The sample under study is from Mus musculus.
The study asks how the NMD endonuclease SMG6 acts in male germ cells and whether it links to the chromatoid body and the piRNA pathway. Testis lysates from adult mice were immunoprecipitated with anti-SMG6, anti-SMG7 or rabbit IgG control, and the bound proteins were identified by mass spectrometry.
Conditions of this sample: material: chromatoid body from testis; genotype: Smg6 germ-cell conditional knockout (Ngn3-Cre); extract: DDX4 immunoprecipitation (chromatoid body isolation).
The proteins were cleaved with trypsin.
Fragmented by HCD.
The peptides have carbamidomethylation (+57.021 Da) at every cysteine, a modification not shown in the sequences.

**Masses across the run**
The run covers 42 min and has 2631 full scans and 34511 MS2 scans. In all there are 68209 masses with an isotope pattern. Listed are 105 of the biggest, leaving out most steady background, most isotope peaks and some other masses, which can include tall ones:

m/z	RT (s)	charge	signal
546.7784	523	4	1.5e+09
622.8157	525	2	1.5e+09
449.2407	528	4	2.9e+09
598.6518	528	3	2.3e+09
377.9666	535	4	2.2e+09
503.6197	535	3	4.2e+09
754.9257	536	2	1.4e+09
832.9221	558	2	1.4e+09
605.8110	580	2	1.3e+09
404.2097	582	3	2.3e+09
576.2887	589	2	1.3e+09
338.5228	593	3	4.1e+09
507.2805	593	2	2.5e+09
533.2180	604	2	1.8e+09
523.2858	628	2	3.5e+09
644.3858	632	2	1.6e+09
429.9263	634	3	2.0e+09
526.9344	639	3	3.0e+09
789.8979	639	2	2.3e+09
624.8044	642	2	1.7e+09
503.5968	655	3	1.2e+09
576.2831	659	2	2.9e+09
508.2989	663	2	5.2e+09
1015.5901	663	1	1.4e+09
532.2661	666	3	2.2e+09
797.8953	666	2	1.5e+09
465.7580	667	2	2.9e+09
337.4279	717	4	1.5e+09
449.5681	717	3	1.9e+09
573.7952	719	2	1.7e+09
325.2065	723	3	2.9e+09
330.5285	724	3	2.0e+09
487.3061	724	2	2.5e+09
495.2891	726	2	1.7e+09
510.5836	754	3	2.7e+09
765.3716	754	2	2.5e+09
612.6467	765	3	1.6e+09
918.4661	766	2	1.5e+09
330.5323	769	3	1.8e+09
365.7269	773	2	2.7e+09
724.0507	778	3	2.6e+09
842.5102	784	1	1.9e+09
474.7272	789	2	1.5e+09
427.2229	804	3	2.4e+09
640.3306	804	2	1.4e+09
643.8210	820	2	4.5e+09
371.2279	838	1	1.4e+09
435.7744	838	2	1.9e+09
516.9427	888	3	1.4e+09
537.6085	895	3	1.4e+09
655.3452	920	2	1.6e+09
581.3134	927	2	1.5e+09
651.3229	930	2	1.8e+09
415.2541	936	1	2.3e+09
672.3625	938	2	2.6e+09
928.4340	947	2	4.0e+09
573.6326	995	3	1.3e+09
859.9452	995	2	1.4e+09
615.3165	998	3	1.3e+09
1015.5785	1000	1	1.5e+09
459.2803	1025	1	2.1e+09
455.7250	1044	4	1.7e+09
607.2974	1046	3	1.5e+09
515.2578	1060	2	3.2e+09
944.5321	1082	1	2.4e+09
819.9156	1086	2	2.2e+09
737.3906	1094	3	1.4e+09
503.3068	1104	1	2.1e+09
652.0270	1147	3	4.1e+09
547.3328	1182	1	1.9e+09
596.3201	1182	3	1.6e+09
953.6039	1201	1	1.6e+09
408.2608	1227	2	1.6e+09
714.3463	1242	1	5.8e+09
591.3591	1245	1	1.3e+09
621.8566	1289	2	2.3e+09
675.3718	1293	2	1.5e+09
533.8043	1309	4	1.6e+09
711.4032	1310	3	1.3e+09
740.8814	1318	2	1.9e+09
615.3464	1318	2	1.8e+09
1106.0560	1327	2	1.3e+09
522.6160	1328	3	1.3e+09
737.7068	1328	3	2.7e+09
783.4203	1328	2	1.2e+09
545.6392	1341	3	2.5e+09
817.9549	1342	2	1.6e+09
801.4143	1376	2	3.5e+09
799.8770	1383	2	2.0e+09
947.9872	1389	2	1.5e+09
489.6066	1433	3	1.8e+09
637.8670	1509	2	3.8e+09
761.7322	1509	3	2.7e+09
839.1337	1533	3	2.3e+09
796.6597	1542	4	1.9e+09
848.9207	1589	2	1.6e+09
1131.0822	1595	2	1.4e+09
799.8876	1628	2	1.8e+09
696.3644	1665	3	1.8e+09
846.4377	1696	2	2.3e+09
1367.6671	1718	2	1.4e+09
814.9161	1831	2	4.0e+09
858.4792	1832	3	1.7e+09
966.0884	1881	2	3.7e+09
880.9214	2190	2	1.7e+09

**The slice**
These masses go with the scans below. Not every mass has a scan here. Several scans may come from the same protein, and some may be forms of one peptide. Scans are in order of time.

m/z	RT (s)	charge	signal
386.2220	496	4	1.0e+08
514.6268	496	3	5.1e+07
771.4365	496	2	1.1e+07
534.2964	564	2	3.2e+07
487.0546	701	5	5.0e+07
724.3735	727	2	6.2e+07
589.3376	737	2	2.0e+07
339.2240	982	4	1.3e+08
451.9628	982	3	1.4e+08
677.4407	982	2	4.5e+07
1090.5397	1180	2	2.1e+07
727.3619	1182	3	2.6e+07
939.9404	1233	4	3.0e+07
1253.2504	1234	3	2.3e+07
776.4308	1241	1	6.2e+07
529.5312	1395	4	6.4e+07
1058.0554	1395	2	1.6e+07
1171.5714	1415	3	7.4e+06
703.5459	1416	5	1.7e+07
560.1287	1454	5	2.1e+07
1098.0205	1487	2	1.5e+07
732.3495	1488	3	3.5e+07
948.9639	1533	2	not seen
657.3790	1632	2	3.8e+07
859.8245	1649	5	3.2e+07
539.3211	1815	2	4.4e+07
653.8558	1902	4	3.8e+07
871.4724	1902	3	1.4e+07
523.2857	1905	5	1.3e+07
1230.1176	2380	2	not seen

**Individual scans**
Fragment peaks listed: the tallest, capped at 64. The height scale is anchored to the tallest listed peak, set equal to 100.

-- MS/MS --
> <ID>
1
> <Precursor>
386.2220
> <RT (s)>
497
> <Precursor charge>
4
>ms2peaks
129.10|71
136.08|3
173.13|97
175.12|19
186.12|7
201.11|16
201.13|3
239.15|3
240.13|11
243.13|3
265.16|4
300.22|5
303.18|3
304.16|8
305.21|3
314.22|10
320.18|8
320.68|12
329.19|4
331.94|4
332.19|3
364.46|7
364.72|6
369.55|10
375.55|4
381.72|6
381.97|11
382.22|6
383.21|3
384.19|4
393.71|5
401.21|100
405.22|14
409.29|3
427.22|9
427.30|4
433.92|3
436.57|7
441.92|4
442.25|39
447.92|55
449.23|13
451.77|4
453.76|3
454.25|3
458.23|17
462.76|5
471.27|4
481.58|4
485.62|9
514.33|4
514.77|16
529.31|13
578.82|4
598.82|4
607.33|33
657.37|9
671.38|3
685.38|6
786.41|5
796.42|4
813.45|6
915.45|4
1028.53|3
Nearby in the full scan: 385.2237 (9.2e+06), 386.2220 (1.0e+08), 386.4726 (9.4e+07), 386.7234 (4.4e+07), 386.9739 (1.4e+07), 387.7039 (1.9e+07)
Proposed peptide: SLKGKLEEQKPER
How sure: secure
Also possible: none in contention
Peak labels: 173.13 -> a2 | 175.12 -> y1 | 186.12 -> internal KG | 201.11 -> y3^2 | 243.13 -> internal LE | 265.16 -> y4^2 | 304.16 -> y2 | 305.21 -> b6-H2O^2 | 314.22 -> internal KGK | 320.18 -> y5-H2O^2 | 320.68 -> y5-NH3^2 | 329.19 -> y5^2 | 364.46 -> y12^4 | 364.72 -> y12^4+i | 381.72 -> parent-H2O^4 | 381.97 -> parent-NH3^4 | 382.22 -> parent-NH3^4+i | 383.21 -> y3-H2O | 384.19 -> y3-NH3 | 393.71 -> y6^2 | 401.21 -> y3 | 405.22 -> y10^3 | 427.30 -> internal LKGK | 447.92 -> y11^3 | 449.23 -> y7-H2O^2 | 458.23 -> y7^2 | 485.62 -> y12^3 | 514.33 -> b5 | 514.77 -> y8^2 | 529.31 -> y4 | 578.82 -> y9^2 | 598.82 -> y10-NH3^2 | 607.33 -> y10^2 | 657.37 -> y5 | 671.38 -> y11^2 | 786.41 -> y6 | 915.45 -> y7 | 1028.53 -> y8

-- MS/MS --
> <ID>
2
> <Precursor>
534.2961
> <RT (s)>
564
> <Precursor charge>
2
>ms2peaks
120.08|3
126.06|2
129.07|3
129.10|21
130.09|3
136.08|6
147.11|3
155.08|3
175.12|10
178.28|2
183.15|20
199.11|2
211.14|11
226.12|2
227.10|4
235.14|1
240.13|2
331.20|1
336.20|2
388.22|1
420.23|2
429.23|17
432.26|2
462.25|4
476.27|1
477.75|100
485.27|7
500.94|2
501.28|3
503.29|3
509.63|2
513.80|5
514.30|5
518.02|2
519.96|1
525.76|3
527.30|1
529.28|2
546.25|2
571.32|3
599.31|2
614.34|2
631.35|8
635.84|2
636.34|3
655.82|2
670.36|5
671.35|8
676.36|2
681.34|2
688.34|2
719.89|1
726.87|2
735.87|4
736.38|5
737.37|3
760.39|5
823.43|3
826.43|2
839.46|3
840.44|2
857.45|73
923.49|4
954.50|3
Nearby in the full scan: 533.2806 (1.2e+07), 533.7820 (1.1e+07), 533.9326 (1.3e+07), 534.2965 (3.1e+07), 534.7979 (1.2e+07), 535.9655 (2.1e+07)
Proposed peptide: LPPEQASAVR
How sure: secure
Also possible: none in contention
Peak labels: 175.12 -> y1 | 183.15 -> a2 | 199.11 -> internal PE-CO | 211.14 -> b2 | 227.10 -> internal PE | 429.23 -> y8^2 | 432.26 -> y4 | 477.75 -> y9^2 | 503.29 -> y5 | 631.35 -> y6 | 636.34 -> b6 | 760.39 -> y7 | 857.45 -> y8 | 954.50 -> y9

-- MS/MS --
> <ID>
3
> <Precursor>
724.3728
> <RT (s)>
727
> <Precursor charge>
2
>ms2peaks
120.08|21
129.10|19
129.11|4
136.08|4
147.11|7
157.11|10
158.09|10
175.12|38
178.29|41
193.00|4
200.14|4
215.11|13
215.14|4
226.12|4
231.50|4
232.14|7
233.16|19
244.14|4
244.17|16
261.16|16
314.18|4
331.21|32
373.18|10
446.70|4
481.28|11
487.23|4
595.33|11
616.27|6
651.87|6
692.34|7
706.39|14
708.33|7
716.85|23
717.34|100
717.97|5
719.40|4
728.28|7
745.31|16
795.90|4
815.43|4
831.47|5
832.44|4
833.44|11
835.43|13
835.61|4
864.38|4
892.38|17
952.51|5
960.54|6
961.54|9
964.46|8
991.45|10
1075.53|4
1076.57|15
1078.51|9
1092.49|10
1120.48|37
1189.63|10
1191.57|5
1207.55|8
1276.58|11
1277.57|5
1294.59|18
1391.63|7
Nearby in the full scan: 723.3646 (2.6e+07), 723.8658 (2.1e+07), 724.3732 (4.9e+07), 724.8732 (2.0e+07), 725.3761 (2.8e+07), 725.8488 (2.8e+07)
Proposed peptide: KQDDEGSTSKKPK
How sure: probable
Also possible: none in contention
Peak labels: 129.10 -> y1-H2O | 147.11 -> y1 | 244.17 -> y2 | 481.28 -> y9^2 | 616.27 -> b5 | 961.54 -> y9 | 1076.57 -> y10 | 1191.57 -> y11

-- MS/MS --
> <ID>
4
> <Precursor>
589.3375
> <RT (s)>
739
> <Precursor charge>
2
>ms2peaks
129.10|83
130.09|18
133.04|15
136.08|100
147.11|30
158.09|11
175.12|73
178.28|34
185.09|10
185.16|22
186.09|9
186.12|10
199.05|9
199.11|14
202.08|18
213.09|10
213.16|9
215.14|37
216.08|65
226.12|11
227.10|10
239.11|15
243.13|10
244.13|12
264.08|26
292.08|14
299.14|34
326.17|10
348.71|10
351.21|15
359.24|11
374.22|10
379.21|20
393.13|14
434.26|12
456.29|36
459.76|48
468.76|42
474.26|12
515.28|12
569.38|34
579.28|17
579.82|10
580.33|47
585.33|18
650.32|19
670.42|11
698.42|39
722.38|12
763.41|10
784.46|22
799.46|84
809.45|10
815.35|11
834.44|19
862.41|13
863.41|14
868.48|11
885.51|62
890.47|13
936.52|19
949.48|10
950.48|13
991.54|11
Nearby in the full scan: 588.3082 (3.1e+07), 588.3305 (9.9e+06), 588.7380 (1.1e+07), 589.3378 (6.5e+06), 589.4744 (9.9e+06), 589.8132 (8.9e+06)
Proposed peptide: AGIHTIEPIAR
How sure: secure
Also possible: none in contention
Peak labels: 158.09 -> y1-NH3 | 175.12 -> y1 | 351.21 -> a4 | 359.24 -> y3 | 379.21 -> b4 | 456.29 -> y4 | 459.76 -> y8-H2O^2 | 468.76 -> y8^2 | 580.33 -> parent-H2O^2 | 585.33 -> y5 | 698.42 -> y6 | 722.38 -> b7 | 799.46 -> y7 | 936.52 -> y8

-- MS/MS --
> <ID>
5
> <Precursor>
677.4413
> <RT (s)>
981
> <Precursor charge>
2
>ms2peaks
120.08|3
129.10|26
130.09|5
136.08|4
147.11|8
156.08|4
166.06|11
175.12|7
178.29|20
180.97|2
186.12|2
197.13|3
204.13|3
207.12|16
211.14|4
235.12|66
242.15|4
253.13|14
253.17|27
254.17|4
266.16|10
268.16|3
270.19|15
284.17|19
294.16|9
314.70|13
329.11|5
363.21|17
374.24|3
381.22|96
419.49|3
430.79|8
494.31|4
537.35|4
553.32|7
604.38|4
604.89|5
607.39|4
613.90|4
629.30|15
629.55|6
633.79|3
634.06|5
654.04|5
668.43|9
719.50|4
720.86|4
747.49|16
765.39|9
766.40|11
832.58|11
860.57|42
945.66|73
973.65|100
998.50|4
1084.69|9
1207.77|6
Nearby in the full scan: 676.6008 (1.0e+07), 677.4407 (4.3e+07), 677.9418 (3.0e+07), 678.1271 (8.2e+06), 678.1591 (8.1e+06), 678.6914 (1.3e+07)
Proposed peptide: IRPVAPLLIPHK
How sure: secure
Also possible: none in contention
Peak labels: 129.10 -> y1-H2O | 130.09 -> y1-NH3 | 147.11 -> y1 | 197.13 -> internal PV | 207.12 -> internal PH-CO | 211.14 -> internal PL | 235.12 -> internal PH | 253.17 -> b2-NH3 | 266.16 -> y2-H2O | 270.19 -> b2 | 284.17 -> y2 | 363.21 -> y3-H2O | 374.24 -> b7^2 | 381.22 -> y3 | 430.79 -> b8^2 | 494.31 -> y4 | 537.35 -> b5 | 604.38 -> b11^2 | 604.89 -> b11^2+i | 607.39 -> y5 | 668.43 -> parent-H2O^2 | 747.49 -> b7 | 832.58 -> a8 | 860.57 -> b8 | 945.66 -> a9 | 973.65 -> b9 | 1084.69 -> y10 | 1207.77 -> b11

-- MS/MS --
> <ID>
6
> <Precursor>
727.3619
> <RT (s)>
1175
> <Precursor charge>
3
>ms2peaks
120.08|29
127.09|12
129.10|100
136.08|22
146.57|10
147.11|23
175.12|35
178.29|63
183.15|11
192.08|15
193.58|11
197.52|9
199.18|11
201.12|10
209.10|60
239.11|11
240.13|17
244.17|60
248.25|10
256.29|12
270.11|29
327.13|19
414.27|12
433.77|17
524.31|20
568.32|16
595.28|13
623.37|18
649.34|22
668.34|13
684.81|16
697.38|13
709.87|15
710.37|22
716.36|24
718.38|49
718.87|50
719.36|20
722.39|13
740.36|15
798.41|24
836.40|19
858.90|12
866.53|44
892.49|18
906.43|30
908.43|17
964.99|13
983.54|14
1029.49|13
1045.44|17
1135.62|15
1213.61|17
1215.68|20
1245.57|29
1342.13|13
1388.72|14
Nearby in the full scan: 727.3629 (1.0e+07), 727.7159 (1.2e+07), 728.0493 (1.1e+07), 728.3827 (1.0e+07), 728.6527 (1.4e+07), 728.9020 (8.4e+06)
Proposed peptide: SGEAKEGEEAGPGDPLLEAVPK
How sure: uncertain
Also possible: none in contention
Peak labels: 129.10 -> y1-H2O | 147.11 -> y1 | 244.17 -> y2 | 327.13 -> b4-H2O | 414.27 -> y4 | 433.77 -> y8^2 | 568.32 -> y11^2 | 866.53 -> y8 | 1045.44 -> b11 | 1135.62 -> y11

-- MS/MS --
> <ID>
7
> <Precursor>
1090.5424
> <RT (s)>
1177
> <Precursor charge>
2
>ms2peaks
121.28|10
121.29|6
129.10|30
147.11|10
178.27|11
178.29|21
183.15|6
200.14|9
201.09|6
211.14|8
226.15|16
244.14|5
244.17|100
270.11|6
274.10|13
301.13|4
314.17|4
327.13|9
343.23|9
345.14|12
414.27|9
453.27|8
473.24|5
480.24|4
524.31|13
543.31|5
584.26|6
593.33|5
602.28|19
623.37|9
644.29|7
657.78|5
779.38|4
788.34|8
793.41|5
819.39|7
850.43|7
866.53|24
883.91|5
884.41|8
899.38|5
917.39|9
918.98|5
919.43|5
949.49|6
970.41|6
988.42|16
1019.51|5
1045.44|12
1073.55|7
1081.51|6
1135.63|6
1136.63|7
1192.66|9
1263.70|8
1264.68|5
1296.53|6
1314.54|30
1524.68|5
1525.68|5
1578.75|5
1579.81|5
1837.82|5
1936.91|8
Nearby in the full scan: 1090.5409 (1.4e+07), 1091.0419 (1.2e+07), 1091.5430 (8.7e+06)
Proposed peptide: SGEAKEGEEAGPGDPLLEAVPK
How sure: secure
Also possible: none in contention
Peak labels: 129.10 -> y1-H2O | 147.11 -> y1 | 183.15 -> internal PL-CO | 200.14 -> internal AK | 201.09 -> internal EA | 211.14 -> internal PL | 226.15 -> y2-H2O | 244.17 -> y2 | 270.11 -> internal PGD | 274.10 -> b3 | 314.17 -> internal LEA | 327.13 -> b4-H2O | 343.23 -> y3 | 345.14 -> b4 | 414.27 -> y4 | 453.27 -> internal PLLE | 473.24 -> b5 | 480.24 -> internal PGDPL | 524.31 -> internal PLLEA | 543.31 -> y5 | 584.26 -> b6-H2O | 593.33 -> internal PGDPLL | 602.28 -> b6 | 623.37 -> internal PLLEAV | 657.78 -> b14^2 | 788.34 -> b8 | 819.39 -> b17^2 | 866.53 -> y8 | 883.91 -> b18^2 | 884.41 -> b18^2+i | 899.38 -> b9-H2O | 917.39 -> b9 | 919.43 -> b19^2 | 970.41 -> b10-H2O | 988.42 -> b10 | 1045.44 -> b11 | 1135.63 -> y11 | 1136.63 -> y11+i | 1192.66 -> y12 | 1263.70 -> y13 | 1296.53 -> b14-H2O | 1314.54 -> b14 | 1524.68 -> b16 | 1525.68 -> b16+i | 1936.91 -> b20

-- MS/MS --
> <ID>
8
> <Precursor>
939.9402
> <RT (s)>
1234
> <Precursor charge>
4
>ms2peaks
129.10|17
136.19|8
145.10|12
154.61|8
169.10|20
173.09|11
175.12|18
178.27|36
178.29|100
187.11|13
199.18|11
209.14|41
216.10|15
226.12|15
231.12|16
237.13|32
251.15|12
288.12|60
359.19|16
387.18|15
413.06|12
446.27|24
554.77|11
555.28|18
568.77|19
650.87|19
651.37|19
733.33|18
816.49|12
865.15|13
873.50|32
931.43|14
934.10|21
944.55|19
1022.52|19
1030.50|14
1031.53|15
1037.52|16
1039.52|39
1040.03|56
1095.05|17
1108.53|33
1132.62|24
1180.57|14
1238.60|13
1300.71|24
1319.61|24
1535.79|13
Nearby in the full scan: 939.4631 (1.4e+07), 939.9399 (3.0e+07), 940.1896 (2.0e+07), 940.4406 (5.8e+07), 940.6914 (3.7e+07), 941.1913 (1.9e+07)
Proposed peptide: TADVSQMLLCSADDGDPHTSPEEPATSAGATVVGNKK
How sure: probable
Also possible: none in contention
Peak labels: 129.10 -> y1-H2O | 145.10 -> a2 | 173.09 -> b2 | 216.10 -> internal SAG | 288.12 -> b3 | 359.19 -> a4 | 387.18 -> b4 | 446.27 -> y4 | 650.87 -> y14^2 | 651.37 -> y14^2+i | 733.33 -> b7 | 816.49 -> y8 | 873.50 -> y9 | 944.55 -> y10 | 1030.50 -> y21-H2O^2 | 1039.52 -> y21^2 | 1040.03 -> y21^2+i | 1132.62 -> y12 | 1300.71 -> y14 | 1319.61 -> y27^2

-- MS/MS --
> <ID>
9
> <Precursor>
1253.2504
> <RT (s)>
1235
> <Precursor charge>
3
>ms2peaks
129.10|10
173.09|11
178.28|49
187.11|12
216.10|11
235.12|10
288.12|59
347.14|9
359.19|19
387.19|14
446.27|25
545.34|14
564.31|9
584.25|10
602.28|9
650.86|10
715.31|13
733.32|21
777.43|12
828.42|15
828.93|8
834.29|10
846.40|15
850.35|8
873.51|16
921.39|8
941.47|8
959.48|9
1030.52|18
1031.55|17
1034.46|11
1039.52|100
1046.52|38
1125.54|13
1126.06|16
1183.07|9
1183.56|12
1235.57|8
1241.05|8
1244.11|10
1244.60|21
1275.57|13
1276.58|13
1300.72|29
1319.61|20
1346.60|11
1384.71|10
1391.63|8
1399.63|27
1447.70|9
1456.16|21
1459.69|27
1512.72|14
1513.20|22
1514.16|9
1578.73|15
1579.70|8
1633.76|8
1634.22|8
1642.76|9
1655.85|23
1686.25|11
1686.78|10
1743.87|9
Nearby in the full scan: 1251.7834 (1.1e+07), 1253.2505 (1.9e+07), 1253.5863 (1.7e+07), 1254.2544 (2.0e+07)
Proposed peptide: TADVSQMLLCSADDGDPHTSPEEPATSAGATVVGNKK isolated at M+1
How sure: probable
Also possible: none in contention
Peak labels: 129.10 -> y1-H2O | 173.09 -> b2 | 187.11 -> internal VS | 216.10 -> internal SQ | 235.12 -> internal PH | 288.12 -> b3 | 347.14 -> internal SQM | 359.19 -> a4 | 387.19 -> b4 | 446.27 -> y4 | 545.34 -> y5 | 602.28 -> b6 | 650.86 -> y14^2 | 715.31 -> b7-H2O | 733.32 -> b7 | 828.42 -> y17^2 | 846.40 -> b8 | 873.51 -> y9 | 941.47 -> b9-H2O | 959.48 -> b9 | 1030.52 -> y21-H2O^2 | 1039.52 -> y21^2 | 1125.54 -> y23^2 | 1183.07 -> y24^2 | 1300.72 -> y14 | 1319.61 -> y27^2 | 1399.63 -> y28^2 | 1456.16 -> y29^2 | 1512.72 -> y30^2 | 1633.76 -> y32-NH3^2 | 1655.85 -> y17

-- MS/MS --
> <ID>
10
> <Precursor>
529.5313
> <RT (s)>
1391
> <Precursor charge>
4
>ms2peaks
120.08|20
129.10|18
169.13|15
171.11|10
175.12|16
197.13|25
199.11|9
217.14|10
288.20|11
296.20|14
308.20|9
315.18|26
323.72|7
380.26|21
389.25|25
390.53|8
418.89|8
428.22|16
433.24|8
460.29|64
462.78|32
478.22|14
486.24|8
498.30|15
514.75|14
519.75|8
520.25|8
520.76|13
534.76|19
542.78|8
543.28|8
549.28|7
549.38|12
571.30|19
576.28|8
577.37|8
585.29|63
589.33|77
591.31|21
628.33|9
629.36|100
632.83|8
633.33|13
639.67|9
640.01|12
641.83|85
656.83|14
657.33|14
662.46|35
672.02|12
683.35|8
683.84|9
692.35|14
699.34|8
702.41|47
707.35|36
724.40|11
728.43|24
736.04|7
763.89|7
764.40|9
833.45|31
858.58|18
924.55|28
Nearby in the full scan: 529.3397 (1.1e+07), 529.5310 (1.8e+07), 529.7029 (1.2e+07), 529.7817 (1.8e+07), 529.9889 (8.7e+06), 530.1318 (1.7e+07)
Proposed peptide: TPSFNDRTHLLMLEATIR
How sure: secure
Also possible: none in contention
Peak labels: 120.08 -> imm. F | 171.11 -> a2 | 175.12 -> y1 | 199.11 -> b2 | 288.20 -> y2 | 389.25 -> y3 | 390.53 -> b10^3 | 428.22 -> b11^3 | 460.29 -> y4 | 585.29 -> b10^2 | 589.33 -> y5 | 632.83 -> b11-H2O^2 | 639.67 -> y16^3 | 640.01 -> y16^3+i | 641.83 -> b11^2 | 672.02 -> y17^3 | 702.41 -> y6 | 707.35 -> b12^2 | 763.89 -> b13^2 | 764.40 -> b13^2+i | 833.45 -> y7

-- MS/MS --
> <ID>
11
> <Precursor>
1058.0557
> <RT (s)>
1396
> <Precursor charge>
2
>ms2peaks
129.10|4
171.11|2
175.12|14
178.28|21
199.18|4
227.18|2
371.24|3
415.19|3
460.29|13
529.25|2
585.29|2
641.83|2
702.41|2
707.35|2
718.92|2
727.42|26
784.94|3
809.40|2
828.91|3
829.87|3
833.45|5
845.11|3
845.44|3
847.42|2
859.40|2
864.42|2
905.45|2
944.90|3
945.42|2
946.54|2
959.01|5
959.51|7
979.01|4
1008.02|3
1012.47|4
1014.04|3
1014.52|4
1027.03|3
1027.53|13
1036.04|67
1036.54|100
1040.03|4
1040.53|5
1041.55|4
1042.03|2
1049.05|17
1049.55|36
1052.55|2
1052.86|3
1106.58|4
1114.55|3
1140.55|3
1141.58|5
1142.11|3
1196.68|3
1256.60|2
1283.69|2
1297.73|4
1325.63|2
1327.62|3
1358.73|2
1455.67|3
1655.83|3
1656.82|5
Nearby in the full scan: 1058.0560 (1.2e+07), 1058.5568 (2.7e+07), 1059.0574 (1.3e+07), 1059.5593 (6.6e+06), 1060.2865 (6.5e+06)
The same neutral mass as scan 10, in a different charge state and at about the same time. Recurring here: scan 10's b10^2, b11^2, b12^2, y1, y4, y6 and y7.
Proposed peptide: TPSFNDRTHLLMLEATIR
How sure: secure
Also possible: none in contention
Peak labels: 171.11 -> a2 | 175.12 -> y1 | 371.24 -> y3-H2O | 460.29 -> y4 | 585.29 -> b10^2 | 641.83 -> b11^2 | 702.41 -> y6 | 707.35 -> b12^2 | 727.42 -> y12^2 | 784.94 -> y13^2 | 833.45 -> y7 | 905.45 -> b16-H2O^2 | 946.54 -> y8 | 959.01 -> y16^2 | 959.51 -> y16^2+i | 1049.05 -> parent-H2O^2 | 1049.55 -> parent-NH3^2 | 1196.68 -> y10 | 1297.73 -> y11 | 1655.83 -> b14 | 1656.82 -> b14+i

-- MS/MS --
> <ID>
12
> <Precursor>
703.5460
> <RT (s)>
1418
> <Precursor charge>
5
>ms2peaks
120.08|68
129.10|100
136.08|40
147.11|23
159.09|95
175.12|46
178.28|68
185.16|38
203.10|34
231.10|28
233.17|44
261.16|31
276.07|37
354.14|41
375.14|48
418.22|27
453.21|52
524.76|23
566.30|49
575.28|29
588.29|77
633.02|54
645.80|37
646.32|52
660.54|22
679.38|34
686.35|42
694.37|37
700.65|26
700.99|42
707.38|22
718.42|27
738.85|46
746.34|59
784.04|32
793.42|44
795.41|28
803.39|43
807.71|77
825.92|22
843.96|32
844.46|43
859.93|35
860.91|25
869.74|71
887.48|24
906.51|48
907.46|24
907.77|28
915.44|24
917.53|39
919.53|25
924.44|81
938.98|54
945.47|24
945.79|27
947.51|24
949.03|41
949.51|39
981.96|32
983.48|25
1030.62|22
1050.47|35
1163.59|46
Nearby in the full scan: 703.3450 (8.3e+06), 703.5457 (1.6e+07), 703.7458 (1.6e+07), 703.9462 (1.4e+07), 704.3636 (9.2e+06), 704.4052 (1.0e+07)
Proposed peptide: DTHVIINLWALHHDKNEWDQPDRFMPER isolated at M+1
How sure: secure
Also possible: none in contention
Peak labels: 120.08 -> imm. F | 159.09 -> imm. W | 175.12 -> y1 | 354.14 -> b3 | 418.22 -> y6^2 | 453.21 -> b4 | 566.30 -> b5 | 588.29 -> y9^2 | 645.80 -> y10^2 | 679.38 -> b6 | 700.65 -> y16^3 | 700.99 -> y16^3+i | 707.38 -> b12^2 | 738.85 -> y11^2 | 746.34 -> y17^3 | 784.04 -> y18^3 | 793.42 -> b7 | 807.71 -> y19^3 | 869.74 -> y20^3 | 906.51 -> b8 | 915.44 -> y14-H2O^2 | 924.44 -> y14^2 | 945.47 -> b23^3 | 981.96 -> y15^2 | 1050.47 -> y16^2

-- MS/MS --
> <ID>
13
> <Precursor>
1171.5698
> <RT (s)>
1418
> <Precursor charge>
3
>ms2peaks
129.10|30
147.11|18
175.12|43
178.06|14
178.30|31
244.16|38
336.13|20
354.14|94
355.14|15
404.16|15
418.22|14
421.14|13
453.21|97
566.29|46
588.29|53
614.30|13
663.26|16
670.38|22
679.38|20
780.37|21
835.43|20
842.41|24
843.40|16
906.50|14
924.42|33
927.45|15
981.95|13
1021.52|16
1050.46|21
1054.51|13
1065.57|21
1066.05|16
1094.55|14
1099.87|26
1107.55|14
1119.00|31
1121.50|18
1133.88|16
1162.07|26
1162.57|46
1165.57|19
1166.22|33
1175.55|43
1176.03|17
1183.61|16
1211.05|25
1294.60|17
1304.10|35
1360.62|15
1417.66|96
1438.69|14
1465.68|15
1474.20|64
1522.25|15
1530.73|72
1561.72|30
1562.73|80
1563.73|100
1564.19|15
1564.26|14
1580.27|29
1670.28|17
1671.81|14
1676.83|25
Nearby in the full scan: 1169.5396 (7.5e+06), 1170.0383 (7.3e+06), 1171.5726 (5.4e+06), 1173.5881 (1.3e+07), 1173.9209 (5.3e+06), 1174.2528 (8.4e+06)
Proposed peptide: DTHVIINLWALHHDKNEWDQPDRFMPER
How sure: secure
Also possible: none in contention
Peak labels: 175.12 -> y1 | 336.13 -> b3-H2O | 354.14 -> b3 | 418.22 -> y6^2 | 453.21 -> b4 | 566.29 -> b5 | 588.29 -> y9^2 | 679.38 -> b6 | 835.43 -> y6 | 906.50 -> b8 | 924.42 -> y14^2 | 981.95 -> y15^2 | 1050.46 -> y16^2 | 1119.00 -> y17^2 | 1165.57 -> parent-H2O^3 | 1175.55 -> y9 | 1211.05 -> y19^2 | 1304.10 -> y20^2 | 1360.62 -> y21^2 | 1417.66 -> y22^2 | 1465.68 -> y23-NH3^2 | 1474.20 -> y23^2 | 1522.25 -> y24-NH3^2 | 1530.73 -> y24^2 | 1580.27 -> y25^2

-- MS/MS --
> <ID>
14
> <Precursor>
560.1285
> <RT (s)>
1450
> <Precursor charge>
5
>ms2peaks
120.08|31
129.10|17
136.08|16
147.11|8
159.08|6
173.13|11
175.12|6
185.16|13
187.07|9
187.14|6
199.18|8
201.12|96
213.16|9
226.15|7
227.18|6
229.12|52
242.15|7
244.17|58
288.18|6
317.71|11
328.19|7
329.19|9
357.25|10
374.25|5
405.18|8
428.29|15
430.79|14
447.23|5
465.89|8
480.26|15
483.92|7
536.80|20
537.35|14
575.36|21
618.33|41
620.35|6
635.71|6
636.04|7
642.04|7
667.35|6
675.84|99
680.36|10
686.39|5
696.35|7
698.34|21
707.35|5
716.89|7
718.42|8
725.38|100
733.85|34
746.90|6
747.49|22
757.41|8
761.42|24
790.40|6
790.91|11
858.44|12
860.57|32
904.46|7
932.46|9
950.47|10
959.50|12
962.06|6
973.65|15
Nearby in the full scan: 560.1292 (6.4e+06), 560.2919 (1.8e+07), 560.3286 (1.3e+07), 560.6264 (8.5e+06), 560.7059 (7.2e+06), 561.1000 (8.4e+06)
Relative to scan 5, this peptide measures about 1442.74 Da heavier. Shared peaks include that scan's b5, b7, b7^2, b8, b8^2, b9 and y1.
Proposed peptide: IRPVAPLLIPHKANIDSSIGEFAIPK
How sure: probable
Also possible: none in contention
Peak labels: 120.08 -> imm. F | 129.10 -> y1-H2O | 147.11 -> y1 | 175.12 -> b3-H2O^2 | 226.15 -> y2-H2O | 244.17 -> y2 | 288.18 -> y5^2 | 317.71 -> b6^2 | 357.25 -> y3 | 374.25 -> b7^2 | 405.18 -> internal GEFA | 428.29 -> y4 | 430.79 -> b8^2 | 537.35 -> b5 | 575.36 -> y5 | 686.39 -> y6-H2O | 747.49 -> b7 | 761.42 -> y7 | 860.57 -> b8 | 962.06 -> b18^2 | 973.65 -> b9

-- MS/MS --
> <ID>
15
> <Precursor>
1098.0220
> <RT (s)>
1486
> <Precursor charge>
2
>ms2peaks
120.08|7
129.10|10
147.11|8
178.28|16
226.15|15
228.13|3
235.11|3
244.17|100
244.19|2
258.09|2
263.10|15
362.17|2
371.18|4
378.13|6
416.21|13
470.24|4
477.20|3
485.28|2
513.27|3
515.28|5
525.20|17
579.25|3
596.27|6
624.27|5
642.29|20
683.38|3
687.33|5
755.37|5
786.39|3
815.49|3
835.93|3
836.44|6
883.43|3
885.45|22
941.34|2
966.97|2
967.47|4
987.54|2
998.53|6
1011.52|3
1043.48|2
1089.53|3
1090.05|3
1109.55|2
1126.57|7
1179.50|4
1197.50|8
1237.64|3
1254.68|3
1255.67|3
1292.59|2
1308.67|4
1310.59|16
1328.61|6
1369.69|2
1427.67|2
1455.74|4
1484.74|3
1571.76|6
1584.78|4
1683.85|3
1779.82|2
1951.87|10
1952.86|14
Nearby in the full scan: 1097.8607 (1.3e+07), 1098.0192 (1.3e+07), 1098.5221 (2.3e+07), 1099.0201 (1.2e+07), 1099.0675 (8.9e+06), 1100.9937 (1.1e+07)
Proposed peptide: FDFDVSDDKQLPCLVGDPK
How sure: secure
Also possible: none in contention
Peak labels: 120.08 -> imm. F | 129.10 -> y1-H2O | 147.11 -> y1 | 226.15 -> y2-H2O | 235.11 -> a2 | 244.17 -> y2 | 258.09 -> internal PC | 263.10 -> b2 | 362.17 -> internal FDV | 371.18 -> internal LPC | 378.13 -> internal DFD | 416.21 -> y4 | 470.24 -> internal PCLV | 477.20 -> internal DFDV | 515.28 -> y5 | 525.20 -> b4 | 596.27 -> a5 | 624.27 -> b5 | 642.29 -> internal PCLVGD | 786.39 -> y14^2 | 835.93 -> y15^2 | 885.45 -> y8 | 941.34 -> b8 | 966.97 -> y17^2 | 967.47 -> y17^2+i | 998.53 -> y9 | 1179.50 -> b10-H2O | 1197.50 -> b10 | 1254.68 -> y11 | 1292.59 -> b11-H2O | 1310.59 -> b11 | 1484.74 -> y13 | 1571.76 -> y14 | 1779.82 -> b15 | 1951.87 -> b17 | 1952.86 -> b17+i

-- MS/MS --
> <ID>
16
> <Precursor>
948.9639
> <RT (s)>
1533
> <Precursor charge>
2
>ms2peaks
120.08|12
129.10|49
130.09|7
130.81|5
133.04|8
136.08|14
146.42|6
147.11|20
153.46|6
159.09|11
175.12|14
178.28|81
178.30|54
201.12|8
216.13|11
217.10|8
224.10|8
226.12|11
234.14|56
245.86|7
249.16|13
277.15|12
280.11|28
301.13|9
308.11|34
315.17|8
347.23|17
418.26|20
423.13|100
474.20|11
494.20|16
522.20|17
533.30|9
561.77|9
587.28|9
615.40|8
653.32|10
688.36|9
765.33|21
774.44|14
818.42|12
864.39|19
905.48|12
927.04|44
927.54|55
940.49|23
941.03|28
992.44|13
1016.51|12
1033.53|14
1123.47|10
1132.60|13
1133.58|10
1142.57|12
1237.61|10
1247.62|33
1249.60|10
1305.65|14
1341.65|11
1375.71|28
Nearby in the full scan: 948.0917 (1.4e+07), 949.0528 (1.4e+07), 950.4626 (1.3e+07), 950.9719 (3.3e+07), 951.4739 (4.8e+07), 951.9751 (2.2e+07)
Proposed peptide: CFDVKDVQMLQDAISK
How sure: secure
Also possible: none in contention
Peak labels: 120.08 -> imm. F | 129.10 -> y1-H2O | 130.09 -> y1-NH3 | 133.04 -> a1 | 147.11 -> y1 | 201.12 -> internal IS | 216.13 -> y2-H2O | 234.14 -> y2 | 280.11 -> a2 | 308.11 -> b2 | 347.23 -> y3 | 418.26 -> y4 | 423.13 -> b3 | 474.20 -> internal DVQM | 494.20 -> a4 | 522.20 -> b4 | 533.30 -> y5 | 688.36 -> y12^2 | 765.33 -> b6 | 774.44 -> y7 | 864.39 -> b7 | 905.48 -> y8 | 992.44 -> b8 | 1016.51 -> y9-NH3 | 1033.53 -> y9 | 1123.47 -> b9 | 1132.60 -> y10 | 1247.62 -> y11 | 1375.71 -> y12

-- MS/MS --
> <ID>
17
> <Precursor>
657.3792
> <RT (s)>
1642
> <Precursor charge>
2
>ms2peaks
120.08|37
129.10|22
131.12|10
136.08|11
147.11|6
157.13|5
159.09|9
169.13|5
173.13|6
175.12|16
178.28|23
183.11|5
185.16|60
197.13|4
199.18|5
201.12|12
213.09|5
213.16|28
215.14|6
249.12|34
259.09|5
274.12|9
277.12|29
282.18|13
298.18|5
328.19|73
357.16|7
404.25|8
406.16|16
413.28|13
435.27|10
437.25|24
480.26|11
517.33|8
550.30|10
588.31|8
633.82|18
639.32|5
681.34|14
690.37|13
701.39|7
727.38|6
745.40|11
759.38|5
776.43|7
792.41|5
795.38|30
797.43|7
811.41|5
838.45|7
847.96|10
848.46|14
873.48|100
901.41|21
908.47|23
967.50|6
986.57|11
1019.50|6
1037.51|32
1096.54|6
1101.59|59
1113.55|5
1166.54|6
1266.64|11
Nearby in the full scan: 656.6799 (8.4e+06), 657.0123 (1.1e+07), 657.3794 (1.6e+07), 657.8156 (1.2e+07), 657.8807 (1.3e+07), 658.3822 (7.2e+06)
Proposed peptide: LVDLPCVIGSLK
How sure: secure
Also possible: none in contention
Peak labels: 129.10 -> y1-H2O | 147.11 -> y1 | 185.16 -> a2 | 213.16 -> b2 | 328.19 -> b3 | 357.16 -> internal PCV | 404.25 -> y4 | 437.25 -> y8^2 | 517.33 -> y5 | 776.43 -> y7 | 797.43 -> b7 | 873.48 -> y8 | 986.57 -> y9 | 1101.59 -> y10
Probably co-isolated: ICTTLIGLEEHLNALDR (3+), giving 175.12 -> y1 | 274.12 -> b2 | 588.31 -> y5 | 701.39 -> y6 | 838.45 -> y7 | 967.50 -> y8 | 1096.54 -> y9 | 1266.64 -> y11

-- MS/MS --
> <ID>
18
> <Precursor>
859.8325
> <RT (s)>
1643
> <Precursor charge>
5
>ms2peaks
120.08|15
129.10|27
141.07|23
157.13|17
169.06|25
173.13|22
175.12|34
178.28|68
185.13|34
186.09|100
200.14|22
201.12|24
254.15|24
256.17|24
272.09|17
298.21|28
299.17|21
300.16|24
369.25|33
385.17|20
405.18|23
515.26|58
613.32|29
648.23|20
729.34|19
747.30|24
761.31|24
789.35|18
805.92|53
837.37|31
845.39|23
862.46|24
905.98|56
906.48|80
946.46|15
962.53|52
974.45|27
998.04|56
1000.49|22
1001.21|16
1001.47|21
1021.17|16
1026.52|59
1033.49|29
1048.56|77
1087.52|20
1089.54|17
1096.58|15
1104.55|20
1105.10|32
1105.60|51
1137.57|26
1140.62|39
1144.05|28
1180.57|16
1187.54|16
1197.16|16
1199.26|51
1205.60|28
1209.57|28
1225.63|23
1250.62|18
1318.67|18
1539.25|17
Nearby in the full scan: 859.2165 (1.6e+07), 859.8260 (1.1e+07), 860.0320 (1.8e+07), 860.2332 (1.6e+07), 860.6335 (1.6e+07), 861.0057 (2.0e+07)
Proposed peptide: ANIDSSIGEFAIPKDTHVIINLWALHHDKNEWDQPDR
How sure: probable
Also possible: none in contention
Peak labels: 120.08 -> imm. F | 169.06 -> b2-NH3 | 175.12 -> y1 | 186.09 -> b2 | 299.17 -> b3 | 300.16 -> internal IGE | 405.18 -> internal GEFA | 515.26 -> y4 | 845.39 -> y13^2 | 1026.52 -> y25^3 | 1087.52 -> y17^2 | 1144.05 -> y18^2 | 1187.54 -> y9 | 1318.67 -> y21^2 | 1539.25 -> y25^2

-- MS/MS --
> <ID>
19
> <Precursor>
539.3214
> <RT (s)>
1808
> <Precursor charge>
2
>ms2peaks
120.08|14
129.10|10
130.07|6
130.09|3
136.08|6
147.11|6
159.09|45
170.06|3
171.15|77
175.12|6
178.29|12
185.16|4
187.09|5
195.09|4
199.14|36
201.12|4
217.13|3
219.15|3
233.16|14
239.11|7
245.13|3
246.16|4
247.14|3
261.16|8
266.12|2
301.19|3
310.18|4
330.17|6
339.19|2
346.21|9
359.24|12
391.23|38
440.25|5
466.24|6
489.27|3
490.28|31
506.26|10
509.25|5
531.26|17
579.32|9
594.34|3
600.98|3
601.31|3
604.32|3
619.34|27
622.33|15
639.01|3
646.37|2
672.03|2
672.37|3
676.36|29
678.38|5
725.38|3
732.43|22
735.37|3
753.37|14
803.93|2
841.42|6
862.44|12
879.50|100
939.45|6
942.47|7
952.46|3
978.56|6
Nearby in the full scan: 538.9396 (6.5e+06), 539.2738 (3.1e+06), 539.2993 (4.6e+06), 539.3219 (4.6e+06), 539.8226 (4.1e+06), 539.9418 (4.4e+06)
Proposed peptide: VVFLIDPFK
How sure: secure
Also possible: none in contention
Peak labels: 120.08 -> imm. F | 129.10 -> y1-H2O | 130.09 -> y1-NH3 | 147.11 -> y1 | 171.15 -> a2 | 199.14 -> b2 | 217.13 -> internal PF-CO | 219.15 -> internal VF-CO | 233.16 -> internal FL-CO | 245.13 -> internal PF | 247.14 -> internal VF | 261.16 -> internal FL | 310.18 -> y5^2 | 346.21 -> b3 | 391.23 -> y3 | 440.25 -> y7^2 | 506.26 -> y4 | 619.34 -> y5 | 732.43 -> y6 | 879.50 -> y7 | 978.56 -> y8

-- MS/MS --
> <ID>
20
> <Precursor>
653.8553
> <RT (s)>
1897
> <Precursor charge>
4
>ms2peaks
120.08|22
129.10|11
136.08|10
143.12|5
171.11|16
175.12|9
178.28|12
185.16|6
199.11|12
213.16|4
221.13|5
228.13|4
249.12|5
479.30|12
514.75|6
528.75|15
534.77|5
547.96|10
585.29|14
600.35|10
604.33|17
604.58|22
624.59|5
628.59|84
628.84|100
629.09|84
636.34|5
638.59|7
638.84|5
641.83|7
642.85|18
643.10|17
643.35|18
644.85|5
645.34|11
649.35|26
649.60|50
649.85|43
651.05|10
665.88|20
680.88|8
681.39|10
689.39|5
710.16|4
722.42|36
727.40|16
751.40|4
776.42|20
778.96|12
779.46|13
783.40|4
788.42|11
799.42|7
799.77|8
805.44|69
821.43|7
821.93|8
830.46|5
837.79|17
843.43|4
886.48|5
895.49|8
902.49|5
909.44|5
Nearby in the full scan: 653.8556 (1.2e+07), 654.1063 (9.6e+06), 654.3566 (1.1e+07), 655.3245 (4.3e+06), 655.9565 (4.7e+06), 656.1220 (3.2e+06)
Against scan 11, the neutral mass is about 497.30 Da heavier. Recurring here: scan 11's b10^2, b11^2 and y1.
Proposed peptide: TPSFNDRTHLLMLEATIREVLR
How sure: secure
Also possible: none in contention
Peak labels: 120.08 -> imm. F | 171.11 -> a2 | 175.12 -> y1 | 199.11 -> b2 | 479.30 -> y8^2 | 528.75 -> b9^2 | 585.29 -> b10^2 | 600.35 -> y10^2 | 604.33 -> y20^4 | 604.58 -> y20^4+i | 628.59 -> y21^4 | 628.84 -> y21^4+i | 629.09 -> y21^4+2i | 641.83 -> b11^2 | 649.35 -> parent-H2O^4 | 649.60 -> parent-NH3^4 | 649.85 -> parent-NH3^4+i | 651.05 -> y16^3 | 665.88 -> y11^2 | 689.39 -> y17^3 | 722.42 -> y12^2 | 727.40 -> y18^3 | 776.42 -> y19^3 | 778.96 -> y13^2 | 779.46 -> y13^2+i | 805.44 -> y20^3 | 837.79 -> y21^3

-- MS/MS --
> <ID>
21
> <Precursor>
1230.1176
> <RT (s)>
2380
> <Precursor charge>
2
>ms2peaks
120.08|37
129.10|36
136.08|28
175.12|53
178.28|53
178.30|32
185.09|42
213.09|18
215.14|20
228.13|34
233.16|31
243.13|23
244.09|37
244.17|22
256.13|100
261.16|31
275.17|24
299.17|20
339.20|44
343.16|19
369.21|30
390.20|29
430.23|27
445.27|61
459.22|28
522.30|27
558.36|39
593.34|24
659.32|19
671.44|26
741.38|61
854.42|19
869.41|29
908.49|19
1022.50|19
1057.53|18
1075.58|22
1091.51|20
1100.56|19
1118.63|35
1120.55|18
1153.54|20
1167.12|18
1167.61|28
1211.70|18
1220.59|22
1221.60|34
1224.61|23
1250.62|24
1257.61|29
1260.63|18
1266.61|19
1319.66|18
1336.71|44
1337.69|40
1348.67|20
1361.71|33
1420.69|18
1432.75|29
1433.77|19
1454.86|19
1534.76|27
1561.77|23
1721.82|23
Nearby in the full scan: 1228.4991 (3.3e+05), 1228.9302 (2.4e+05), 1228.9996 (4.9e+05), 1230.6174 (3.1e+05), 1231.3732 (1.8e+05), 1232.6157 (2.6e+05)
Proposed peptide: FIEFSLCEANESSSSVILGIQK isolated at M+1
How sure: probable
Also possible: none in contention
Peak labels: 120.08 -> imm. F | 129.10 -> y1-H2O | 233.16 -> a2 | 261.16 -> b2 | 275.17 -> y2 | 299.17 -> internal GIQ | 390.20 -> b3 | 445.27 -> y4 | 558.36 -> y5 | 671.44 -> y6 | 1118.63 -> y11 | 1220.59 -> parent-H2O^2 | 1361.71 -> y13 | 1432.75 -> y14 | 1721.82 -> y16

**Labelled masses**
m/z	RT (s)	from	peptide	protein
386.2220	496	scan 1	SLKGKLEEQKPER	Tpt1
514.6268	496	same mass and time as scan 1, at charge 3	SLKGKLEEQKPER	Tpt1
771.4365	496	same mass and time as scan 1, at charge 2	SLKGKLEEQKPER	Tpt1
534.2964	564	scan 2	LPPEQASAVR	Taf7l2
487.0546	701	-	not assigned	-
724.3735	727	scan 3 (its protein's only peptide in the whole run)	KQDDEGSTSKKPK	Xrcc6 (rests on one peptide)
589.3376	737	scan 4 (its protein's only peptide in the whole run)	AGIHTIEPIAR	Catspere2 (rests on one peptide)
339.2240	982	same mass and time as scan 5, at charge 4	IRPVAPLLIPHK	Cyp17a1
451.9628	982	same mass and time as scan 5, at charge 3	IRPVAPLLIPHK	Cyp17a1
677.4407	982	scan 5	IRPVAPLLIPHK	Cyp17a1
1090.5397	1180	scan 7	SGEAKEGEEAGPGDPLLEAVPK	Cdc37
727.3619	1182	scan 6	SGEAKEGEEAGPGDPLLEAVPK (uncertain)	Cdc37, if the peptide is right
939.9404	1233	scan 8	TADVSQMLLCSADDGDPHTSPEEPATSAGATVVGNKK	Taf7l2
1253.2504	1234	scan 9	TADVSQMLLCSADDGDPHTSPEEPATSAGATVVGNKK isolated at M+1	Taf7l2
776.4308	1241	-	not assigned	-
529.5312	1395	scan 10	TPSFNDRTHLLMLEATIR	Cyp17a1
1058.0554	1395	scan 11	TPSFNDRTHLLMLEATIR	Cyp17a1
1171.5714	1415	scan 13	DTHVIINLWALHHDKNEWDQPDRFMPER	Cyp17a1
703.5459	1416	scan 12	DTHVIINLWALHHDKNEWDQPDRFMPER isolated at M+1	Cyp17a1
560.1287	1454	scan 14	IRPVAPLLIPHKANIDSSIGEFAIPK	Cyp17a1
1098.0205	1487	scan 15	FDFDVSDDKQLPCLVGDPK	Cyp17a1
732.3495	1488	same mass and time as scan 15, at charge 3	FDFDVSDDKQLPCLVGDPK	Cyp17a1
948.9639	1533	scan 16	CFDVKDVQMLQDAISK	Cdc37
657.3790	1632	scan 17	LVDLPCVIGSLK	Taf7l2
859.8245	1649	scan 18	ANIDSSIGEFAIPKDTHVIINLWALHHDKNEWDQPDR	Cyp17a1
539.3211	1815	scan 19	VVFLIDPFK	Cyp17a1
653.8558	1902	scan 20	TPSFNDRTHLLMLEATIREVLR	Cyp17a1
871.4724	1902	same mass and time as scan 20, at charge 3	TPSFNDRTHLLMLEATIREVLR	Cyp17a1
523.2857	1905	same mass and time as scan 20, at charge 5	TPSFNDRTHLLMLEATIREVLR	Cyp17a1
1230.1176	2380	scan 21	FIEFSLCEANESSSSVILGIQK isolated at M+1	Taf7l2

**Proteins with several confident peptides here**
- Scans 2, 8, 9, 17 and 21: 4 peptides of Taf7l2 (Taf7l2, Q3V063). These scans cover residues 20-29, 67-78, 88-124 and 291-312 of its 378 residues.
- Scans 5, 10, 11, 12, 13, 14, 15, 18, 19 and 20: 8 peptides of Steroid 17-alpha-hydroxylase/17,20 lyase (Cyp17a1, P27786). These scans cover residues 340-415 and 462-489 of its 507 residues.
- Scans 7 and 16: 2 peptides of Hsp90 co-chaperone Cdc37 (Cdc37, Q61081). These scans cover residues 309-324 and 349-370 of its 379 residues. Scan 6 may belong here too.